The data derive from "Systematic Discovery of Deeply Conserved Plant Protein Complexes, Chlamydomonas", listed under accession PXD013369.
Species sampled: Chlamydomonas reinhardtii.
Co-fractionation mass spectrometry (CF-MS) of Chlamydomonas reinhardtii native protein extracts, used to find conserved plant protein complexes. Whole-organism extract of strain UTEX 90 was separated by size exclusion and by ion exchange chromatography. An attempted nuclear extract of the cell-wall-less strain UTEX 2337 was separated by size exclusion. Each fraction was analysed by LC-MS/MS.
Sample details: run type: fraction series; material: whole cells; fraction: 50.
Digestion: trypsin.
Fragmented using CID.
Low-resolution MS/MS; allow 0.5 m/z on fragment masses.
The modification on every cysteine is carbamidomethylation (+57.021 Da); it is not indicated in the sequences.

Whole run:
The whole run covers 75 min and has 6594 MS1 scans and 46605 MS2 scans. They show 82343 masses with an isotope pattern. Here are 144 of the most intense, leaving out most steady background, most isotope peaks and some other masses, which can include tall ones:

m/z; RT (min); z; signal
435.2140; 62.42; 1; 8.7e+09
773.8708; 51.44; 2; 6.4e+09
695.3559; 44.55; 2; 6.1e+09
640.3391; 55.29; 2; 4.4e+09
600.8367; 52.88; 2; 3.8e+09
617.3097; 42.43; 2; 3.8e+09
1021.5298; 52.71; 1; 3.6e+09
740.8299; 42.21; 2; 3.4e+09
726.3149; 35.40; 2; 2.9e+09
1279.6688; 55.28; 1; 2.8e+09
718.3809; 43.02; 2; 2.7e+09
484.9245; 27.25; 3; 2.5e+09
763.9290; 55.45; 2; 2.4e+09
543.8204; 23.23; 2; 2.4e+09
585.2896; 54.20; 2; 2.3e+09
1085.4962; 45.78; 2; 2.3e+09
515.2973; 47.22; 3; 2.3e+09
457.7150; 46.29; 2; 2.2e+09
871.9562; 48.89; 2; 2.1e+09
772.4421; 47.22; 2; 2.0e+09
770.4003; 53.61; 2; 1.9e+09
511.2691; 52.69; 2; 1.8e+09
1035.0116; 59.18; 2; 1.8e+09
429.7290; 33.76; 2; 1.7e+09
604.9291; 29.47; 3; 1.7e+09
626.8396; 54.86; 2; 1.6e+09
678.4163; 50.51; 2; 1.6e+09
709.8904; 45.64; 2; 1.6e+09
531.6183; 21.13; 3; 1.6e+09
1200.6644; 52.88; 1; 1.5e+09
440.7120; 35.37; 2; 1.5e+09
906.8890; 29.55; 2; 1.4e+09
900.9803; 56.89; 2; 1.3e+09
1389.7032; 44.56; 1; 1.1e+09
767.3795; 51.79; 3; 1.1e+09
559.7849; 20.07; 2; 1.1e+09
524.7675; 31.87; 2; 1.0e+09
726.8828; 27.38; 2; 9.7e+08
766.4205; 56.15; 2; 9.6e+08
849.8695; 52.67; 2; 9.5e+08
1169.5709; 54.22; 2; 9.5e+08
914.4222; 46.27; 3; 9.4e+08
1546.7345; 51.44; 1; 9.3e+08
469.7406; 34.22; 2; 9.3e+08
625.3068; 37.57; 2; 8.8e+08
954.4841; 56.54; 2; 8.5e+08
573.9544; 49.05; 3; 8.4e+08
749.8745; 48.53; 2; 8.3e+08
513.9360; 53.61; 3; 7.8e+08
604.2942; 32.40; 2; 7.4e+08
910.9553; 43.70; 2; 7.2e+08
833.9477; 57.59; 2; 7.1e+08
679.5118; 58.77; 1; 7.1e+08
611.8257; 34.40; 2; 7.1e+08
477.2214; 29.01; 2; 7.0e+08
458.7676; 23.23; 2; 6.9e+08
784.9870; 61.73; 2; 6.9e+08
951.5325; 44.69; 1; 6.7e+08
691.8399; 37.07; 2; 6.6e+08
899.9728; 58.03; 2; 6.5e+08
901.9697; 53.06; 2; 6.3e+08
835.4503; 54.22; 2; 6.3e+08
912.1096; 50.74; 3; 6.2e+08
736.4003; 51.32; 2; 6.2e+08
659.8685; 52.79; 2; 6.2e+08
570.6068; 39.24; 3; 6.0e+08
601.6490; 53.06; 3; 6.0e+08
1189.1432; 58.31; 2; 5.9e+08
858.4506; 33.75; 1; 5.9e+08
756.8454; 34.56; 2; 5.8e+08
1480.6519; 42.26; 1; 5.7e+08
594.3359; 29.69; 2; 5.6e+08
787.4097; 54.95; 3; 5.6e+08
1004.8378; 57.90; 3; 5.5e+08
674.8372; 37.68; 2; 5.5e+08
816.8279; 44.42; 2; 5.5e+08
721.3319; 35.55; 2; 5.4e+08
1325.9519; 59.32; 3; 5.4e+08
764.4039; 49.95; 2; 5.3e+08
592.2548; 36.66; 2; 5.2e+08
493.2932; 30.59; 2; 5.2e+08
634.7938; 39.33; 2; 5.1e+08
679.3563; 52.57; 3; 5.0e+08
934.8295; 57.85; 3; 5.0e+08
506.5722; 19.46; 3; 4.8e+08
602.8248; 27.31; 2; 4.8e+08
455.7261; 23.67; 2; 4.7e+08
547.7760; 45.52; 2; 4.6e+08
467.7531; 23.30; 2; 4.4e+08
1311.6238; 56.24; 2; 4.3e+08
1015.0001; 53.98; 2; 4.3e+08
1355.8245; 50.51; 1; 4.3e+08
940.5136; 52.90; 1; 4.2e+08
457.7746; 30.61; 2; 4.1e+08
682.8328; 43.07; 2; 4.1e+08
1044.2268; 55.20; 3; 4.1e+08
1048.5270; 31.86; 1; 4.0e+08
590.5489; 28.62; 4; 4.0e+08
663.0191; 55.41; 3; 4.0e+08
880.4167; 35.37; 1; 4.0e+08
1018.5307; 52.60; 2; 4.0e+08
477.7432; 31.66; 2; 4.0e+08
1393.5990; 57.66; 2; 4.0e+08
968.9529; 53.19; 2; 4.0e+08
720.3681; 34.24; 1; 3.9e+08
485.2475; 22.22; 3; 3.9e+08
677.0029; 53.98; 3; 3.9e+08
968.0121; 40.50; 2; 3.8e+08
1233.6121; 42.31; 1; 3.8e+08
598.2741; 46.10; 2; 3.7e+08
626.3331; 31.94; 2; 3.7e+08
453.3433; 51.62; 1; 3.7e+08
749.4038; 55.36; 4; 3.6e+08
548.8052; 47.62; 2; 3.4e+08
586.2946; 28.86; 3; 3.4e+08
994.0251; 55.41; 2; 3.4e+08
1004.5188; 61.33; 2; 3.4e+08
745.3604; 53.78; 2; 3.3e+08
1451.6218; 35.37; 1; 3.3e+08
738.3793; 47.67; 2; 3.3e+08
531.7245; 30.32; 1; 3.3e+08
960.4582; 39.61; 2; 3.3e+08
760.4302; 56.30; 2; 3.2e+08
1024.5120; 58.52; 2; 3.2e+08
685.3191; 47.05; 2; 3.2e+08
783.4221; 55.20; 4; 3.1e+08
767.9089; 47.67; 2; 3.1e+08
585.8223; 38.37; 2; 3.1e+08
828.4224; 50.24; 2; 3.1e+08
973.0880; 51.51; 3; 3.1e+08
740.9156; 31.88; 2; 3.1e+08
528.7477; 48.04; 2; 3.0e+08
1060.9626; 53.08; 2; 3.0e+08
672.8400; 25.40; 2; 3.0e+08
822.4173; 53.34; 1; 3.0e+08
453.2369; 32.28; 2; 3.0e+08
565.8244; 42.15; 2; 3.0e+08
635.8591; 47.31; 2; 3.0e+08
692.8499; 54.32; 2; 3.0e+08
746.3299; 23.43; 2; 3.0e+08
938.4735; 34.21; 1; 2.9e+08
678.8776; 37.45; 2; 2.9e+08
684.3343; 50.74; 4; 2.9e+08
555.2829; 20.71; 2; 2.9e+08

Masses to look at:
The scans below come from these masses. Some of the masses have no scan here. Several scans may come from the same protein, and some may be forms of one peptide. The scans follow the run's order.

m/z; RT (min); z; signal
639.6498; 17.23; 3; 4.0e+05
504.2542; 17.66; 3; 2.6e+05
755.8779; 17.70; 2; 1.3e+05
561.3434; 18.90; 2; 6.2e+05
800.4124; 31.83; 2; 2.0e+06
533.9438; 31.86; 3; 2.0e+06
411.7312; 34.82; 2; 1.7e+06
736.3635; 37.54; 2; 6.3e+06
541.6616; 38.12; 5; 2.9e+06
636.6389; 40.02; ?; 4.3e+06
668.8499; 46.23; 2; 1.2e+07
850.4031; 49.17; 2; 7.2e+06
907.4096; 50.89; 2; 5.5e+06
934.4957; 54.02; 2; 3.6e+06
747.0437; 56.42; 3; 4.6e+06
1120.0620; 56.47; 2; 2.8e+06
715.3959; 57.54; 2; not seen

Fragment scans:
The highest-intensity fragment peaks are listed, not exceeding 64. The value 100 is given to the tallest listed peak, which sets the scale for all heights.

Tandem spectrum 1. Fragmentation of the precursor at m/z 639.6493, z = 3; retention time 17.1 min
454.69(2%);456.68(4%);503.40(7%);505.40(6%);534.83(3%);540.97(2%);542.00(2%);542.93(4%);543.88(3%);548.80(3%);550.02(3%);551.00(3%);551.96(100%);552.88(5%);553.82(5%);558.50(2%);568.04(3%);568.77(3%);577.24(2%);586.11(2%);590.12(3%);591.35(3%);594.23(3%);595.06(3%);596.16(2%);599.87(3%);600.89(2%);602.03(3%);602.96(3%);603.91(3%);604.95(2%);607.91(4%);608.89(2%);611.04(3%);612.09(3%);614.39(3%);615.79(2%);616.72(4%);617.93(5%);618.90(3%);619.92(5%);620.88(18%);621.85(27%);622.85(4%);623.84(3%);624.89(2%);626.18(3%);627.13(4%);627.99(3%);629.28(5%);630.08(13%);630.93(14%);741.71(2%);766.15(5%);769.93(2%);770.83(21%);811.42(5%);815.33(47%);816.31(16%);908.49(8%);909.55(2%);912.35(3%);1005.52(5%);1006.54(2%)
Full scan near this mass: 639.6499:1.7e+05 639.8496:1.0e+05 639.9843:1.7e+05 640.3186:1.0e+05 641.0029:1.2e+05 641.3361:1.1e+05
Marked peaks:
| m/z | ion |
|---|---|
| 551.96 | y_11^2 |
| 815.33 | b_9 |
| 816.31 | b_9 13C |
| 630.08 | b_6 |
| 908.49 | y_9 |
| 811.42 | y_8 |
| 1005.52 | y_10 |
| 912.35 | b_10 |
| 615.79 | y_13^2 |
| 909.55 | y_9 13C |
| 1006.54 | y_10 13C |
Possible identities:
1. KEEGGEGGAPPPPPANGEVK, probability 90%
Source protein: Suppressor of forked domain-containing protein (CHLRE_16g670300v5, A0A2K3CU98)

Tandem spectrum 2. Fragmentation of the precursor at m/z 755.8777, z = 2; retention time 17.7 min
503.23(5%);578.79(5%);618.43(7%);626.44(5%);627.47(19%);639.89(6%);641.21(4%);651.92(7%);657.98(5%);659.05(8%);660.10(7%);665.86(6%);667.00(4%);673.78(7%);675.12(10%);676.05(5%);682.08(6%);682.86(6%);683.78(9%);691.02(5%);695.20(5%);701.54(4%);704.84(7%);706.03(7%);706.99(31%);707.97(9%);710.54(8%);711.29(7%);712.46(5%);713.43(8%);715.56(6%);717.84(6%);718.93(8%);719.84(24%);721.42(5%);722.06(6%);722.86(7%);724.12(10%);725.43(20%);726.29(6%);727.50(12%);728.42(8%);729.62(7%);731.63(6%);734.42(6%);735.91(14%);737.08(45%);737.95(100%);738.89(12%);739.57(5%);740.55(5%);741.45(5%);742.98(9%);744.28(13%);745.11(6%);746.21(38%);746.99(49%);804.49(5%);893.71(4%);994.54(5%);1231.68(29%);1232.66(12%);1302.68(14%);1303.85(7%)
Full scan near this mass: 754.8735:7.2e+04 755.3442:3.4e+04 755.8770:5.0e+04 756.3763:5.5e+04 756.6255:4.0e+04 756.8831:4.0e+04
Marked peaks:
| m/z | ion |
|---|---|
| 746.99 | precursor-H2O^2 |
| 1231.68 | y_12 |
| 1302.68 | y_13 |
| 1232.66 | y_12 13C |
| 1303.85 | y_13 13C |
| 804.49 | y_7 |
| 503.23 | y_4 |
Possible identities:
1. HAAPATSASVDDQIK, probability 99%
Source protein: Glutaredoxin domain-containing protein (CHLRE_07g325600v5, A0A2K3DJC9)

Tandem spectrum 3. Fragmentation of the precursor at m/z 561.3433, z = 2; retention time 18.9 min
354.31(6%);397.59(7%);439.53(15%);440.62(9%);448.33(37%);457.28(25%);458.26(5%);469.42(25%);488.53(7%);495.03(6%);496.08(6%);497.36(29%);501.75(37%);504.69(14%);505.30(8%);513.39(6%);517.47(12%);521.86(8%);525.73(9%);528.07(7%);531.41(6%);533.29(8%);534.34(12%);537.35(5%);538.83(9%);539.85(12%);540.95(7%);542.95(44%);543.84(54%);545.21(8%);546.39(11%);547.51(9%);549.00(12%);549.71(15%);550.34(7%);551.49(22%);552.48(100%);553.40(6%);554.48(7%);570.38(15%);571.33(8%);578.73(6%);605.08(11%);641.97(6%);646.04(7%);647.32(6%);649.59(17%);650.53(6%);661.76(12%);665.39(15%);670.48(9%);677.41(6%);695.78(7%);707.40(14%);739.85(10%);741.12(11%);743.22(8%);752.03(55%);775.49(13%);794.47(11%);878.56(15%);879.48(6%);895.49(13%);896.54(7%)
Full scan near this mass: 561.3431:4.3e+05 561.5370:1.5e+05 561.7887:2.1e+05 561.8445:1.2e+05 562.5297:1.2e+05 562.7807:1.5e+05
Marked peaks:
| m/z | ion |
|---|---|
| 552.48 | precursor-H2O^2 |
| 448.33 | y_8^2 |
| 457.28 | y_4 |
| 570.38 | y_5 |
| 665.39 | b_6 |
| 878.56 | b_8 |
| 707.40 | y_6 |
| 895.49 | y_8 |
| 534.34 | b_5-H2O |
| 794.47 | y_7 |
| 571.33 | y_5 13C |
| 896.54 | y_8 13C |
| 879.48 | b_8 13C |
| 354.31 | y_6^2 |
| 647.32 | b_6-H2O |
| 458.26 | y_4 13C |
Possible identities:
1. LLTSHLGRPK, probability 99%
Source protein: Phosphoglycerate kinase, chloroplastic (P41758)

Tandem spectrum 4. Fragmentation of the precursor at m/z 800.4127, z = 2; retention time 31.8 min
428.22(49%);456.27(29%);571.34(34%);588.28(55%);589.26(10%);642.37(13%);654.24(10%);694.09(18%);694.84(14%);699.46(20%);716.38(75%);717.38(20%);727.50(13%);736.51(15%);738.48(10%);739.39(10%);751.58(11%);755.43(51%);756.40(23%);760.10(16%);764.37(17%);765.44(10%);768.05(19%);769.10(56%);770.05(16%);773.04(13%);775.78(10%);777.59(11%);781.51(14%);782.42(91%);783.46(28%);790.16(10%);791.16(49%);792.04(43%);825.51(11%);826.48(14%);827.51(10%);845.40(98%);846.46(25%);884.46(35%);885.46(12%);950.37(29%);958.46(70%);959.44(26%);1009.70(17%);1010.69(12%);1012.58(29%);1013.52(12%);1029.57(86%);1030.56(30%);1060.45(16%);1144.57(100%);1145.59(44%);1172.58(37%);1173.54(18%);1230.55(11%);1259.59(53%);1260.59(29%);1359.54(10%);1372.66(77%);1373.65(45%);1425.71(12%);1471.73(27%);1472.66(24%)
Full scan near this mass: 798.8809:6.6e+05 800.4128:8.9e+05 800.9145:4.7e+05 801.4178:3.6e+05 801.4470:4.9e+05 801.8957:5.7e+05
Marked peaks:
| m/z | ion |
|---|---|
| 1144.57 | y_10 |
| 845.40 | y_7 |
| 1029.57 | y_9 |
| 1372.66 | y_12 |
| 716.38 | y_6 |
| 958.46 | y_8 |
| 588.28 | y_5 |
| 1259.59 | y_11 |
| 755.43 | b_7 |
| 428.22 | y_4 |
| 791.16 | precursor-H2O^2 |
| 1373.65 | y_12 13C |
| 1145.59 | y_10 13C |
| 1172.58 | b_10 |
| 884.46 | b_8 |
| 571.34 | b_5 |
| 1030.56 | y_9 13C |
| 1012.58 | b_9 |
| 1260.59 | y_11 13C |
| 456.27 | b_4 |
| 1471.73 | y_13 |
| 959.44 | y_8 13C |
| 846.46 | y_7 13C |
| 1472.66 | y_13 13C |
| 756.40 | b_7 13C |
| 717.38 | y_6 13C |
| 1173.54 | b_10 13C |
| 736.51 | y_13^2 |
| 642.37 | b_6 |
| 1013.52 | b_9 13C |
| 885.46 | b_8 13C |
| 1425.71 | b_13 |
| 738.48 | b_7-NH3 |
| 589.26 | y_5 13C |
Possible identities:
1. KVLDDALEQCPGVR, probability 99%
Source protein: Suppressor of forked domain-containing protein (CHLRE_16g670300v5, A0A2K3CU98)

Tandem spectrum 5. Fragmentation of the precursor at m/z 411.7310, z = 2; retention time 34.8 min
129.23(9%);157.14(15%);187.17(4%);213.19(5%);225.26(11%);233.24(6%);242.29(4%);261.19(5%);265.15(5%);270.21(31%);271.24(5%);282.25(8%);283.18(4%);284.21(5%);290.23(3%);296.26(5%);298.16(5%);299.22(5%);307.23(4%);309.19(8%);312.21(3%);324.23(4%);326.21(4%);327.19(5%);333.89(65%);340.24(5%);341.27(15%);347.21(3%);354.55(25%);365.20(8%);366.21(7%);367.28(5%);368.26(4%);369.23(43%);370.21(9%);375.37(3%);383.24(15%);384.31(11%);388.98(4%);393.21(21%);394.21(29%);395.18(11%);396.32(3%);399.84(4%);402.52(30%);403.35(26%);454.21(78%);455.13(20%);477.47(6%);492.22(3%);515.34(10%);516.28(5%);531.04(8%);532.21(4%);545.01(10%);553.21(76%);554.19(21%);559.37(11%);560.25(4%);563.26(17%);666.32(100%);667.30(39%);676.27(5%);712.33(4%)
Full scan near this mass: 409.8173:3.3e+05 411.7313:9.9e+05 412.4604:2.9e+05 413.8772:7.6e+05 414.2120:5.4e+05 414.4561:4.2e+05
Marked peaks:
| m/z | ion |
|---|---|
| 666.32 | y_5 |
| 454.21 | y_3 |
| 553.21 | y_4 |
| 333.89 | y_5^2 |
| 369.23 | b_4 |
| 667.30 | y_5 13C |
| 270.21 | b_3 |
| 402.52 | precursor-H2O^2 |
| 554.19 | y_4 13C |
| 455.13 | y_3 13C |
| 157.14 | b_2 |
| 383.24 | y_6^2 |
| 341.27 | a_4 |
| 370.21 | b_4 13C |
| 129.23 | a_2 or y_1-H2O |
| 676.27 | b_6 |
| 307.23 | y_2 |
Possible identities:
1. GVLVFCK, probability 99%
Source protein: Suppressor of forked domain-containing protein (CHLRE_16g670300v5, A0A2K3CU98)

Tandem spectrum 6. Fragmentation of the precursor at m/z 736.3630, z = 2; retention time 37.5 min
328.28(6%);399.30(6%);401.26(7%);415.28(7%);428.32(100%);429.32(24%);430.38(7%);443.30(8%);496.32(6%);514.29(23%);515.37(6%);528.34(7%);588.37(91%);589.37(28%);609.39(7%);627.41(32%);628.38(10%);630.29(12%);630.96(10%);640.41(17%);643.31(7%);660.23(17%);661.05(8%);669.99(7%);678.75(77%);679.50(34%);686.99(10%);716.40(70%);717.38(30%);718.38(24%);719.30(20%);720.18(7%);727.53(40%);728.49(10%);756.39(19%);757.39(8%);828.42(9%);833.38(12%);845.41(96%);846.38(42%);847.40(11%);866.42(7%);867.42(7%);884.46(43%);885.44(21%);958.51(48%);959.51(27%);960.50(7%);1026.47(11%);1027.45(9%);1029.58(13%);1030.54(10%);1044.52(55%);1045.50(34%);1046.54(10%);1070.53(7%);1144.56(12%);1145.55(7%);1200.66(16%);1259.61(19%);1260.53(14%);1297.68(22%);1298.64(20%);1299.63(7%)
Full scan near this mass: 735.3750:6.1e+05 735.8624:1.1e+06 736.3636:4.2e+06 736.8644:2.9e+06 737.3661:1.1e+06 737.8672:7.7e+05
Against scan 4, the neutral mass is about 128.10 Da lighter. The peaks in common include that scan's y_4, y_5, y_6, y_7, y_8, y_9, y_10 and y_11. Shifted by that mass: scan 4's b_4 to 328.28 (b_3 here), b_5 to 443.30 (b_4 here), b_6 to 514.29 (b_5 here), b_7 to 627.41 (b_6 here), b_8 to 756.39 (b_7 here).
Marked peaks:
| m/z | ion |
|---|---|
| 428.32 | y_4 |
| 845.41 | y_7 |
| 588.37 | y_5 |
| 716.40 | y_6 |
| 1044.52 | b_9 |
| 958.51 | y_8 |
| 884.46 | b_8 |
| 846.38 | y_7 13C |
| 727.53 | precursor-H2O^2 |
| 1045.50 | b_9 13C |
| 627.41 | b_6 |
| 717.38 | y_6 13C |
| 589.37 | y_5 13C |
| 959.51 | y_8 13C |
| 429.32 | y_4 13C |
| 514.29 | b_5 |
| 1297.68 | b_12 |
| 885.44 | b_8 13C |
| 1298.64 | b_12 13C |
| 1259.61 | y_11 |
| 756.39 | b_7 |
| 1260.53 | y_11 13C |
| 1029.58 | y_9 |
| 1144.56 | y_10 |
| 630.29 | y_11^2 |
| 1026.47 | b_9-H2O |
| 628.38 | b_6 13C |
| 1030.54 | y_9 13C |
| 686.99 | y_12^2 |
| 828.42 | y_7-NH3 |
| 757.39 | b_7 13C |
| 443.30 | b_4 |
| 609.39 | b_6-H2O |
| 415.28 | a_4 |
| 866.42 | b_8-H2O |
| 1145.55 | y_10 13C |
| 496.32 | b_5-H2O |
| 328.28 | b_3 |
Possible identities:
1. VLDDALEQCPGVR, probability 99%
Source protein: Suppressor of forked domain-containing protein (CHLRE_16g670300v5, A0A2K3CU98)

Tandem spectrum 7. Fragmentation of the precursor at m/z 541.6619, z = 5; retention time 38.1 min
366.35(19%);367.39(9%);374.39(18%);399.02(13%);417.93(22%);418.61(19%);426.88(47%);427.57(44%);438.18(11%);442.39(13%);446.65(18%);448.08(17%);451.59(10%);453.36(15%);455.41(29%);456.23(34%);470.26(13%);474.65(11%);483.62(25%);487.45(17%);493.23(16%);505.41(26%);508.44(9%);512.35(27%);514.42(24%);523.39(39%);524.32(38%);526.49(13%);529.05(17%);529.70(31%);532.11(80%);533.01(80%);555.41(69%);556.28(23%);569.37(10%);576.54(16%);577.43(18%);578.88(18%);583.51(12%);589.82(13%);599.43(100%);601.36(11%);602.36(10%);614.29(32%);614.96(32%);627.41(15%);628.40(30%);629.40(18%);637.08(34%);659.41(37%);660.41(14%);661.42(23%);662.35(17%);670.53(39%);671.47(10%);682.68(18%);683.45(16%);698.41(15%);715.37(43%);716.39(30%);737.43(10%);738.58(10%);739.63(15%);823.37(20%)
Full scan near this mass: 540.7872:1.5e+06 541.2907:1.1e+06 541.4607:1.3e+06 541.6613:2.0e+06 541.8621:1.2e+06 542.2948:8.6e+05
Marked peaks:
| m/z | ion |
|---|---|
| 670.53 | y_12^2 or b_5 |
| 659.41 | y_7 |
| 614.29 | b_10^2 |
| 577.43 | y_11^2 |
| 374.39 | y_4 |
| 660.41 | y_7 13C |
Possible identities:
1. RRPEMHMFAAHWDELHGDIAGAR isolated at M+1, probability 99%
Source protein: Suppressor of forked domain-containing protein (CHLRE_16g670300v5, A0A2K3CU98)

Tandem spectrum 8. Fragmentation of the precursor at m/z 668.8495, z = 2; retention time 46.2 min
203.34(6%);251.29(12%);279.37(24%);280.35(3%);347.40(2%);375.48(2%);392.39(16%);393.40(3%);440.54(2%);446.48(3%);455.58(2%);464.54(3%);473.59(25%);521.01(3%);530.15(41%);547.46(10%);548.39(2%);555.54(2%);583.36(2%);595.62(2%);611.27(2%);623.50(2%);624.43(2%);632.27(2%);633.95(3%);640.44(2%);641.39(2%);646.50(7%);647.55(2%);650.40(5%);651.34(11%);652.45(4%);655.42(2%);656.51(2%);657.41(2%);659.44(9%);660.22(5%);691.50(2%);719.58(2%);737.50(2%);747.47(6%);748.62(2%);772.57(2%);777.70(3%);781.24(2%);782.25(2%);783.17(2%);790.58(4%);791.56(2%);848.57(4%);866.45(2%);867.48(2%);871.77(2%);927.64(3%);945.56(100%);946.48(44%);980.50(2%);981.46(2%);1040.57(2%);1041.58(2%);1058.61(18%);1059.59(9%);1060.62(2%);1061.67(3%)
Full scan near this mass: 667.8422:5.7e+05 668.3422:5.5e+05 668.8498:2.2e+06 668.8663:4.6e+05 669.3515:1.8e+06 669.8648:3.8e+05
Marked peaks:
| m/z | ion |
|---|---|
| 945.56 | y_9 |
| 946.48 | y_9 13C |
| 530.15 | y_10^2 |
| 473.59 | y_9^2 |
| 279.37 | b_2 |
| 1058.61 | y_10 |
| 392.39 | b_3 |
| 251.29 | a_2 |
| 547.46 | y_5 |
| 1059.59 | y_10 13C |
| 646.50 | y_6 |
| 747.47 | y_7 |
| 848.57 | y_8 |
| 790.58 | b_7 |
| 446.48 | y_4 |
| 393.40 | b_3 13C |
| 927.64 | y_9-H2O |
| 548.39 | y_5 13C |
| 772.57 | b_7-H2O |
| 595.62 | y_11^2 |
| 748.62 | y_7 13C |
| 647.55 | y_6 13C |
| 791.56 | b_7 13C |
| 691.50 | b_6 |
Possible identities:
1. FMLPTTVTAEAR, probability 99%
Source protein: Suppressor of forked domain-containing protein (CHLRE_16g670300v5, A0A2K3CU98)

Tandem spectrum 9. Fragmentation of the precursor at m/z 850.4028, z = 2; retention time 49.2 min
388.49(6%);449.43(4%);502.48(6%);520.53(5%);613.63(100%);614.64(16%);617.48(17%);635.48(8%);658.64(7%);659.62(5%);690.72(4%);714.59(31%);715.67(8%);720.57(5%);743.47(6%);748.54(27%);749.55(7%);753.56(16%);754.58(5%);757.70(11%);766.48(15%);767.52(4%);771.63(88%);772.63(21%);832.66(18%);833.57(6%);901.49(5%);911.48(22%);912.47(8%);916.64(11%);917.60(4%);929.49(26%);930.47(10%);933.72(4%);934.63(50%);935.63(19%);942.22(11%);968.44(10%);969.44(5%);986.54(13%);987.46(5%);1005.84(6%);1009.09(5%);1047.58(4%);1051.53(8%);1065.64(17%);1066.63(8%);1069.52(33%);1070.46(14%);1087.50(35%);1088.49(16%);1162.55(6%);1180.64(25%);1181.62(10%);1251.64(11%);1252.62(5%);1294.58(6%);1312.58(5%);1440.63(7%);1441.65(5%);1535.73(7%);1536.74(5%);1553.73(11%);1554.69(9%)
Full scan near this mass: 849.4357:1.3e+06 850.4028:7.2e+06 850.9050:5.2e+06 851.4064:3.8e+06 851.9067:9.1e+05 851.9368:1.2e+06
Marked peaks:
| m/z | ion |
|---|---|
| 613.63 | y_5 |
| 771.63 | y_7 |
| 934.63 | y_8 |
| 1087.50 | b_10 |
| 1069.52 | b_10-H2O |
| 714.59 | y_6 |
| 748.54 | b_7-H2O or y_13-H2O^2 |
| 929.49 | b_8 |
| 1180.64 | y_10 |
| 911.48 | b_8-H2O |
| 772.63 | y_7 13C |
| 935.63 | y_8 13C |
| 1065.64 | y_9 |
| 617.48 | b_6-H2O or y_11-H2O^2 |
| 614.64 | y_5 13C |
| 1088.49 | b_10 13C |
| 753.56 | y_7-H2O |
| 766.48 | b_7 |
| 1070.46 | b_10-H2O 13C |
| 986.54 | b_9 |
| 1251.64 | y_11 |
| 1553.73 | b_14 |
| 916.64 | y_8-H2O |
| 757.70 | y_13^2 |
| 1181.62 | y_10 13C |
| 930.47 | b_8 13C |
| 968.44 | b_9-H2O |
| 1554.69 | b_14 13C |
| 635.48 | b_6 |
| 1066.63 | y_9 13C |
| 912.47 | b_8-H2O 13C |
| 715.67 | y_6 13C |
| 1535.73 | b_14-H2O |
| 1440.63 | b_13 |
| 502.48 | b_5-H2O |
| 1162.55 | y_10-H2O |
| 1294.58 | b_12-H2O |
| 388.49 | y_3 |
| 1312.58 | b_12 |
| 520.53 | b_5 |
| 987.46 | b_9 13C |
| 1252.62 | y_11 13C |
| 901.49 | a_8 |
| 969.44 | b_9-H2O 13C |
| 1441.65 | b_13 13C |
| 767.52 | b_7 13C |
| 449.43 | b_4 |
| 1047.58 | y_9-H2O |
Possible identities:
1. SVDFADMYGTPQQLK, probability 99%
Source protein: Suppressor of forked domain-containing protein (CHLRE_16g670300v5, A0A2K3CU98)

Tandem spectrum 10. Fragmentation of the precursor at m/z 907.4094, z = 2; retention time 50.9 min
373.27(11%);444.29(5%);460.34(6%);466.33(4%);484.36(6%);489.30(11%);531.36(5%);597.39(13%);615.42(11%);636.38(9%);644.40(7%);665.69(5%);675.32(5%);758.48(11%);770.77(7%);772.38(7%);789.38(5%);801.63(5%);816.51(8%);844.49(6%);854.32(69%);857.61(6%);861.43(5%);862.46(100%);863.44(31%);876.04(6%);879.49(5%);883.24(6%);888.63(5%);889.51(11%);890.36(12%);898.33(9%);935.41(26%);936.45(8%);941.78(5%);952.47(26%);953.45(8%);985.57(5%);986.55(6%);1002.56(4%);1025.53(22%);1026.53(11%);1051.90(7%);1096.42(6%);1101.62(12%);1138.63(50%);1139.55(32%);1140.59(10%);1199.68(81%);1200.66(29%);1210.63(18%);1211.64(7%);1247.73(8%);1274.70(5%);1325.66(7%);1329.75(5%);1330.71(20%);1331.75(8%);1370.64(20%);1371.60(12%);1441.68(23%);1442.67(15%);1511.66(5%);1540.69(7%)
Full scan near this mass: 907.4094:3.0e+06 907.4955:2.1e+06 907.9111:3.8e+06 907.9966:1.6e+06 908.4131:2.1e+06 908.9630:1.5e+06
Marked peaks:
| m/z | ion |
|---|---|
| 862.46 | y_6 |
| 1139.55 | y_8 |
| 863.44 | y_6 13C |
| 935.41 | b_8-NH3 |
| 952.47 | b_8 |
| 1441.68 | y_11 |
| 1025.53 | y_7 |
| 1370.64 | y_10 |
| 1210.63 | y_9 |
| 1442.67 | y_11 13C |
| 1371.60 | y_10 13C |
| 1026.53 | y_7 13C |
| 489.30 | y_3 |
| 373.27 | b_3 |
| 1140.59 | y_8 13C |
| 636.38 | y_4 |
| 898.33 | precursor-H2O^2 |
| 953.45 | b_8 13C |
| 936.45 | b_8-NH3 13C |
| 1211.64 | y_9 13C |
| 772.38 | b_7-NH3 |
| 1325.66 | b_11 |
| 1540.69 | y_12 |
| 844.49 | y_6-H2O |
| 789.38 | b_7 |
| 444.29 | b_4 |
| 1511.66 | b_12 |
| 675.32 | b_6 |
Possible identities:
1. CLVACANYPEFWQR, probability 99%
Source protein: Suppressor of forked domain-containing protein (CHLRE_16g670300v5, A0A2K3CU98)

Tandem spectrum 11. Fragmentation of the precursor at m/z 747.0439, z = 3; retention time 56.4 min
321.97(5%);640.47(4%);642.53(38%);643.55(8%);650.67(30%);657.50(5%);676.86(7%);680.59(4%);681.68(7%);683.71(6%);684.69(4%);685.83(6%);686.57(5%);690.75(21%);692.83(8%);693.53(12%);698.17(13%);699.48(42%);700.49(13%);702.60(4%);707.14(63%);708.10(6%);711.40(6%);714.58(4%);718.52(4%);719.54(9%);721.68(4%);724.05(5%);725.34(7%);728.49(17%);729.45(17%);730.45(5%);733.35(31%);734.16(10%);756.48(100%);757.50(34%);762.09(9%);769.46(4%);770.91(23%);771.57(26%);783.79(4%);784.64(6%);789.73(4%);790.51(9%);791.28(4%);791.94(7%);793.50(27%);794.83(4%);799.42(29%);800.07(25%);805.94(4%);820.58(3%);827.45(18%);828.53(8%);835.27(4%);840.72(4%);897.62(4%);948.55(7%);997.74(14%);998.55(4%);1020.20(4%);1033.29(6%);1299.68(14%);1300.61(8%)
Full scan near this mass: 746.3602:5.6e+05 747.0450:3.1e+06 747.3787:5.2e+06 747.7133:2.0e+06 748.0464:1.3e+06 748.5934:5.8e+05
Marked peaks:
| m/z | ion |
|---|---|
| 756.48 | y_8 |
| 707.14 | b_12^2 |
| 699.48 | y_7 |
| 642.53 | y_6 |
| 650.67 | b_11^2 |
| 799.42 | b_15^2 |
| 770.91 | b_14^2 |
| 827.45 | y_9 |
| 729.45 | a_7 |
| 997.74 | b_19^2 |
| 1299.68 | b_11 |
| 698.17 | b_12-H2O^2 |
| 700.49 | y_7 13C |
| 762.09 | b_14-H2O^2 |
| 790.51 | b_15-H2O^2 |
| 828.53 | y_9 13C |
| 643.55 | y_6 13C |
| 1300.61 | b_11 13C |
| 1033.29 | b_20^2 |
| 640.47 | b_6-H2O |
| 1020.20 | y_19^2 |
Possible identities:
1. SLWEAAVHFEELAGGPEAVAR, probability 99%
Source protein: Suppressor of forked domain-containing protein (CHLRE_16g670300v5, A0A2K3CU98)

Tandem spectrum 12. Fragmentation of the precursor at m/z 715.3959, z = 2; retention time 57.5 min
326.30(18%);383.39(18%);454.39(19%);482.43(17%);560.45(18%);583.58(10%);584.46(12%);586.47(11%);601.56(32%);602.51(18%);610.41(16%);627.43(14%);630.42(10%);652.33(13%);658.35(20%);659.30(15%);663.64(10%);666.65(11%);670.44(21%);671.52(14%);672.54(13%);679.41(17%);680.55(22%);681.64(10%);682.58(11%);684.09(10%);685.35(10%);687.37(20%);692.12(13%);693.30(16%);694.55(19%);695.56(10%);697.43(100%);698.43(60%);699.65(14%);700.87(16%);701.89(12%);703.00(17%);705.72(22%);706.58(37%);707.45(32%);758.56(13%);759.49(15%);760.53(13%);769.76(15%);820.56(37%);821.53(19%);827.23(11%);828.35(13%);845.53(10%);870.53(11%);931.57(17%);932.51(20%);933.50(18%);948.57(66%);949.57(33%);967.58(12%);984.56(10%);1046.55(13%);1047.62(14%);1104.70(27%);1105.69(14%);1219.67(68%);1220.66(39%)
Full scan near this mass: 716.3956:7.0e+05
Marked peaks:
| m/z | ion |
|---|---|
| 1219.67 | y_10 |
| 948.57 | y_7 |
| 1220.66 | y_10 13C |
| 820.56 | y_6 |
| 706.58 | precursor-H2O^2 |
| 949.57 | y_7 13C |
| 601.56 | y_10-H2O^2 |
| 1104.70 | y_9 |
| 454.39 | a_5 |
| 821.53 | y_6 13C |
| 326.30 | b_3 |
| 560.45 | y_4 |
| 383.39 | b_4 |
| 482.43 | b_5 |
| 931.57 | y_7-NH3 |
| 610.41 | b_6 |
| 1105.69 | y_9 13C |
| 1047.62 | y_8 |
| 967.58 | b_9-NH3 |
| 870.53 | b_8 |
| 984.56 | b_9 |
Possible identities:
1. PLDGVQLFNWIK, probability 99%
Source protein: Suppressor of forked domain-containing protein (CHLRE_16g670300v5, A0A2K3CU98)

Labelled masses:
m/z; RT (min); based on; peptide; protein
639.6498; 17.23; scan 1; KEEGGEGGAPPPPPANGEVK; Suppressor of forked domain-containing protein (A0A2K3CU98)
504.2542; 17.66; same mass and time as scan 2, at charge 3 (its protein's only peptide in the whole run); HAAPATSASVDDQIK; Glutaredoxin domain-containing protein (A0A2K3DJC9) (rests on one peptide)
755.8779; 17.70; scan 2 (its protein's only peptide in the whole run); HAAPATSASVDDQIK; Glutaredoxin domain-containing protein (A0A2K3DJC9) (rests on one peptide)
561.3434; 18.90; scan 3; LLTSHLGRPK; Phosphoglycerate kinase, chloroplastic (P41758)
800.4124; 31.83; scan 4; KVLDDALEQCPGVR; Suppressor of forked domain-containing protein (A0A2K3CU98)
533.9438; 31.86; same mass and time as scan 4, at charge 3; KVLDDALEQCPGVR; Suppressor of forked domain-containing protein (A0A2K3CU98)
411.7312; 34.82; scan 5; GVLVFCK; Suppressor of forked domain-containing protein (A0A2K3CU98)
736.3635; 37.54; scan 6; VLDDALEQCPGVR; Suppressor of forked domain-containing protein (A0A2K3CU98)
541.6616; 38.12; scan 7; RRPEMHMFAAHWDELHGDIAGAR isolated at M+1; Suppressor of forked domain-containing protein (A0A2K3CU98)
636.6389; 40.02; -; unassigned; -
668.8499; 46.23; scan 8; FMLPTTVTAEAR; Suppressor of forked domain-containing protein (A0A2K3CU98)
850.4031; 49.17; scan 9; SVDFADMYGTPQQLK; Suppressor of forked domain-containing protein (A0A2K3CU98)
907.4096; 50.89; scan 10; CLVACANYPEFWQR; Suppressor of forked domain-containing protein (A0A2K3CU98)
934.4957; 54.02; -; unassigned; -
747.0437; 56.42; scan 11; SLWEAAVHFEELAGGPEAVAR; Suppressor of forked domain-containing protein (A0A2K3CU98)
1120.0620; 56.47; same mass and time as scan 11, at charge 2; SLWEAAVHFEELAGGPEAVAR; Suppressor of forked domain-containing protein (A0A2K3CU98)
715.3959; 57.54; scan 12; PLDGVQLFNWIK; Suppressor of forked domain-containing protein (A0A2K3CU98)

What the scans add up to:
- Scans 1, 4, 5, 6, 7, 8, 9, 10, 11 and 12: 10 peptides of Suppressor of forked domain-containing protein (CHLRE_16g670300v5, A0A2K3CU98). These scans cover residues 293-312, 365-376, 397-410, 431-460, 537-571, 608-622 and 632-643 of its 744 residues.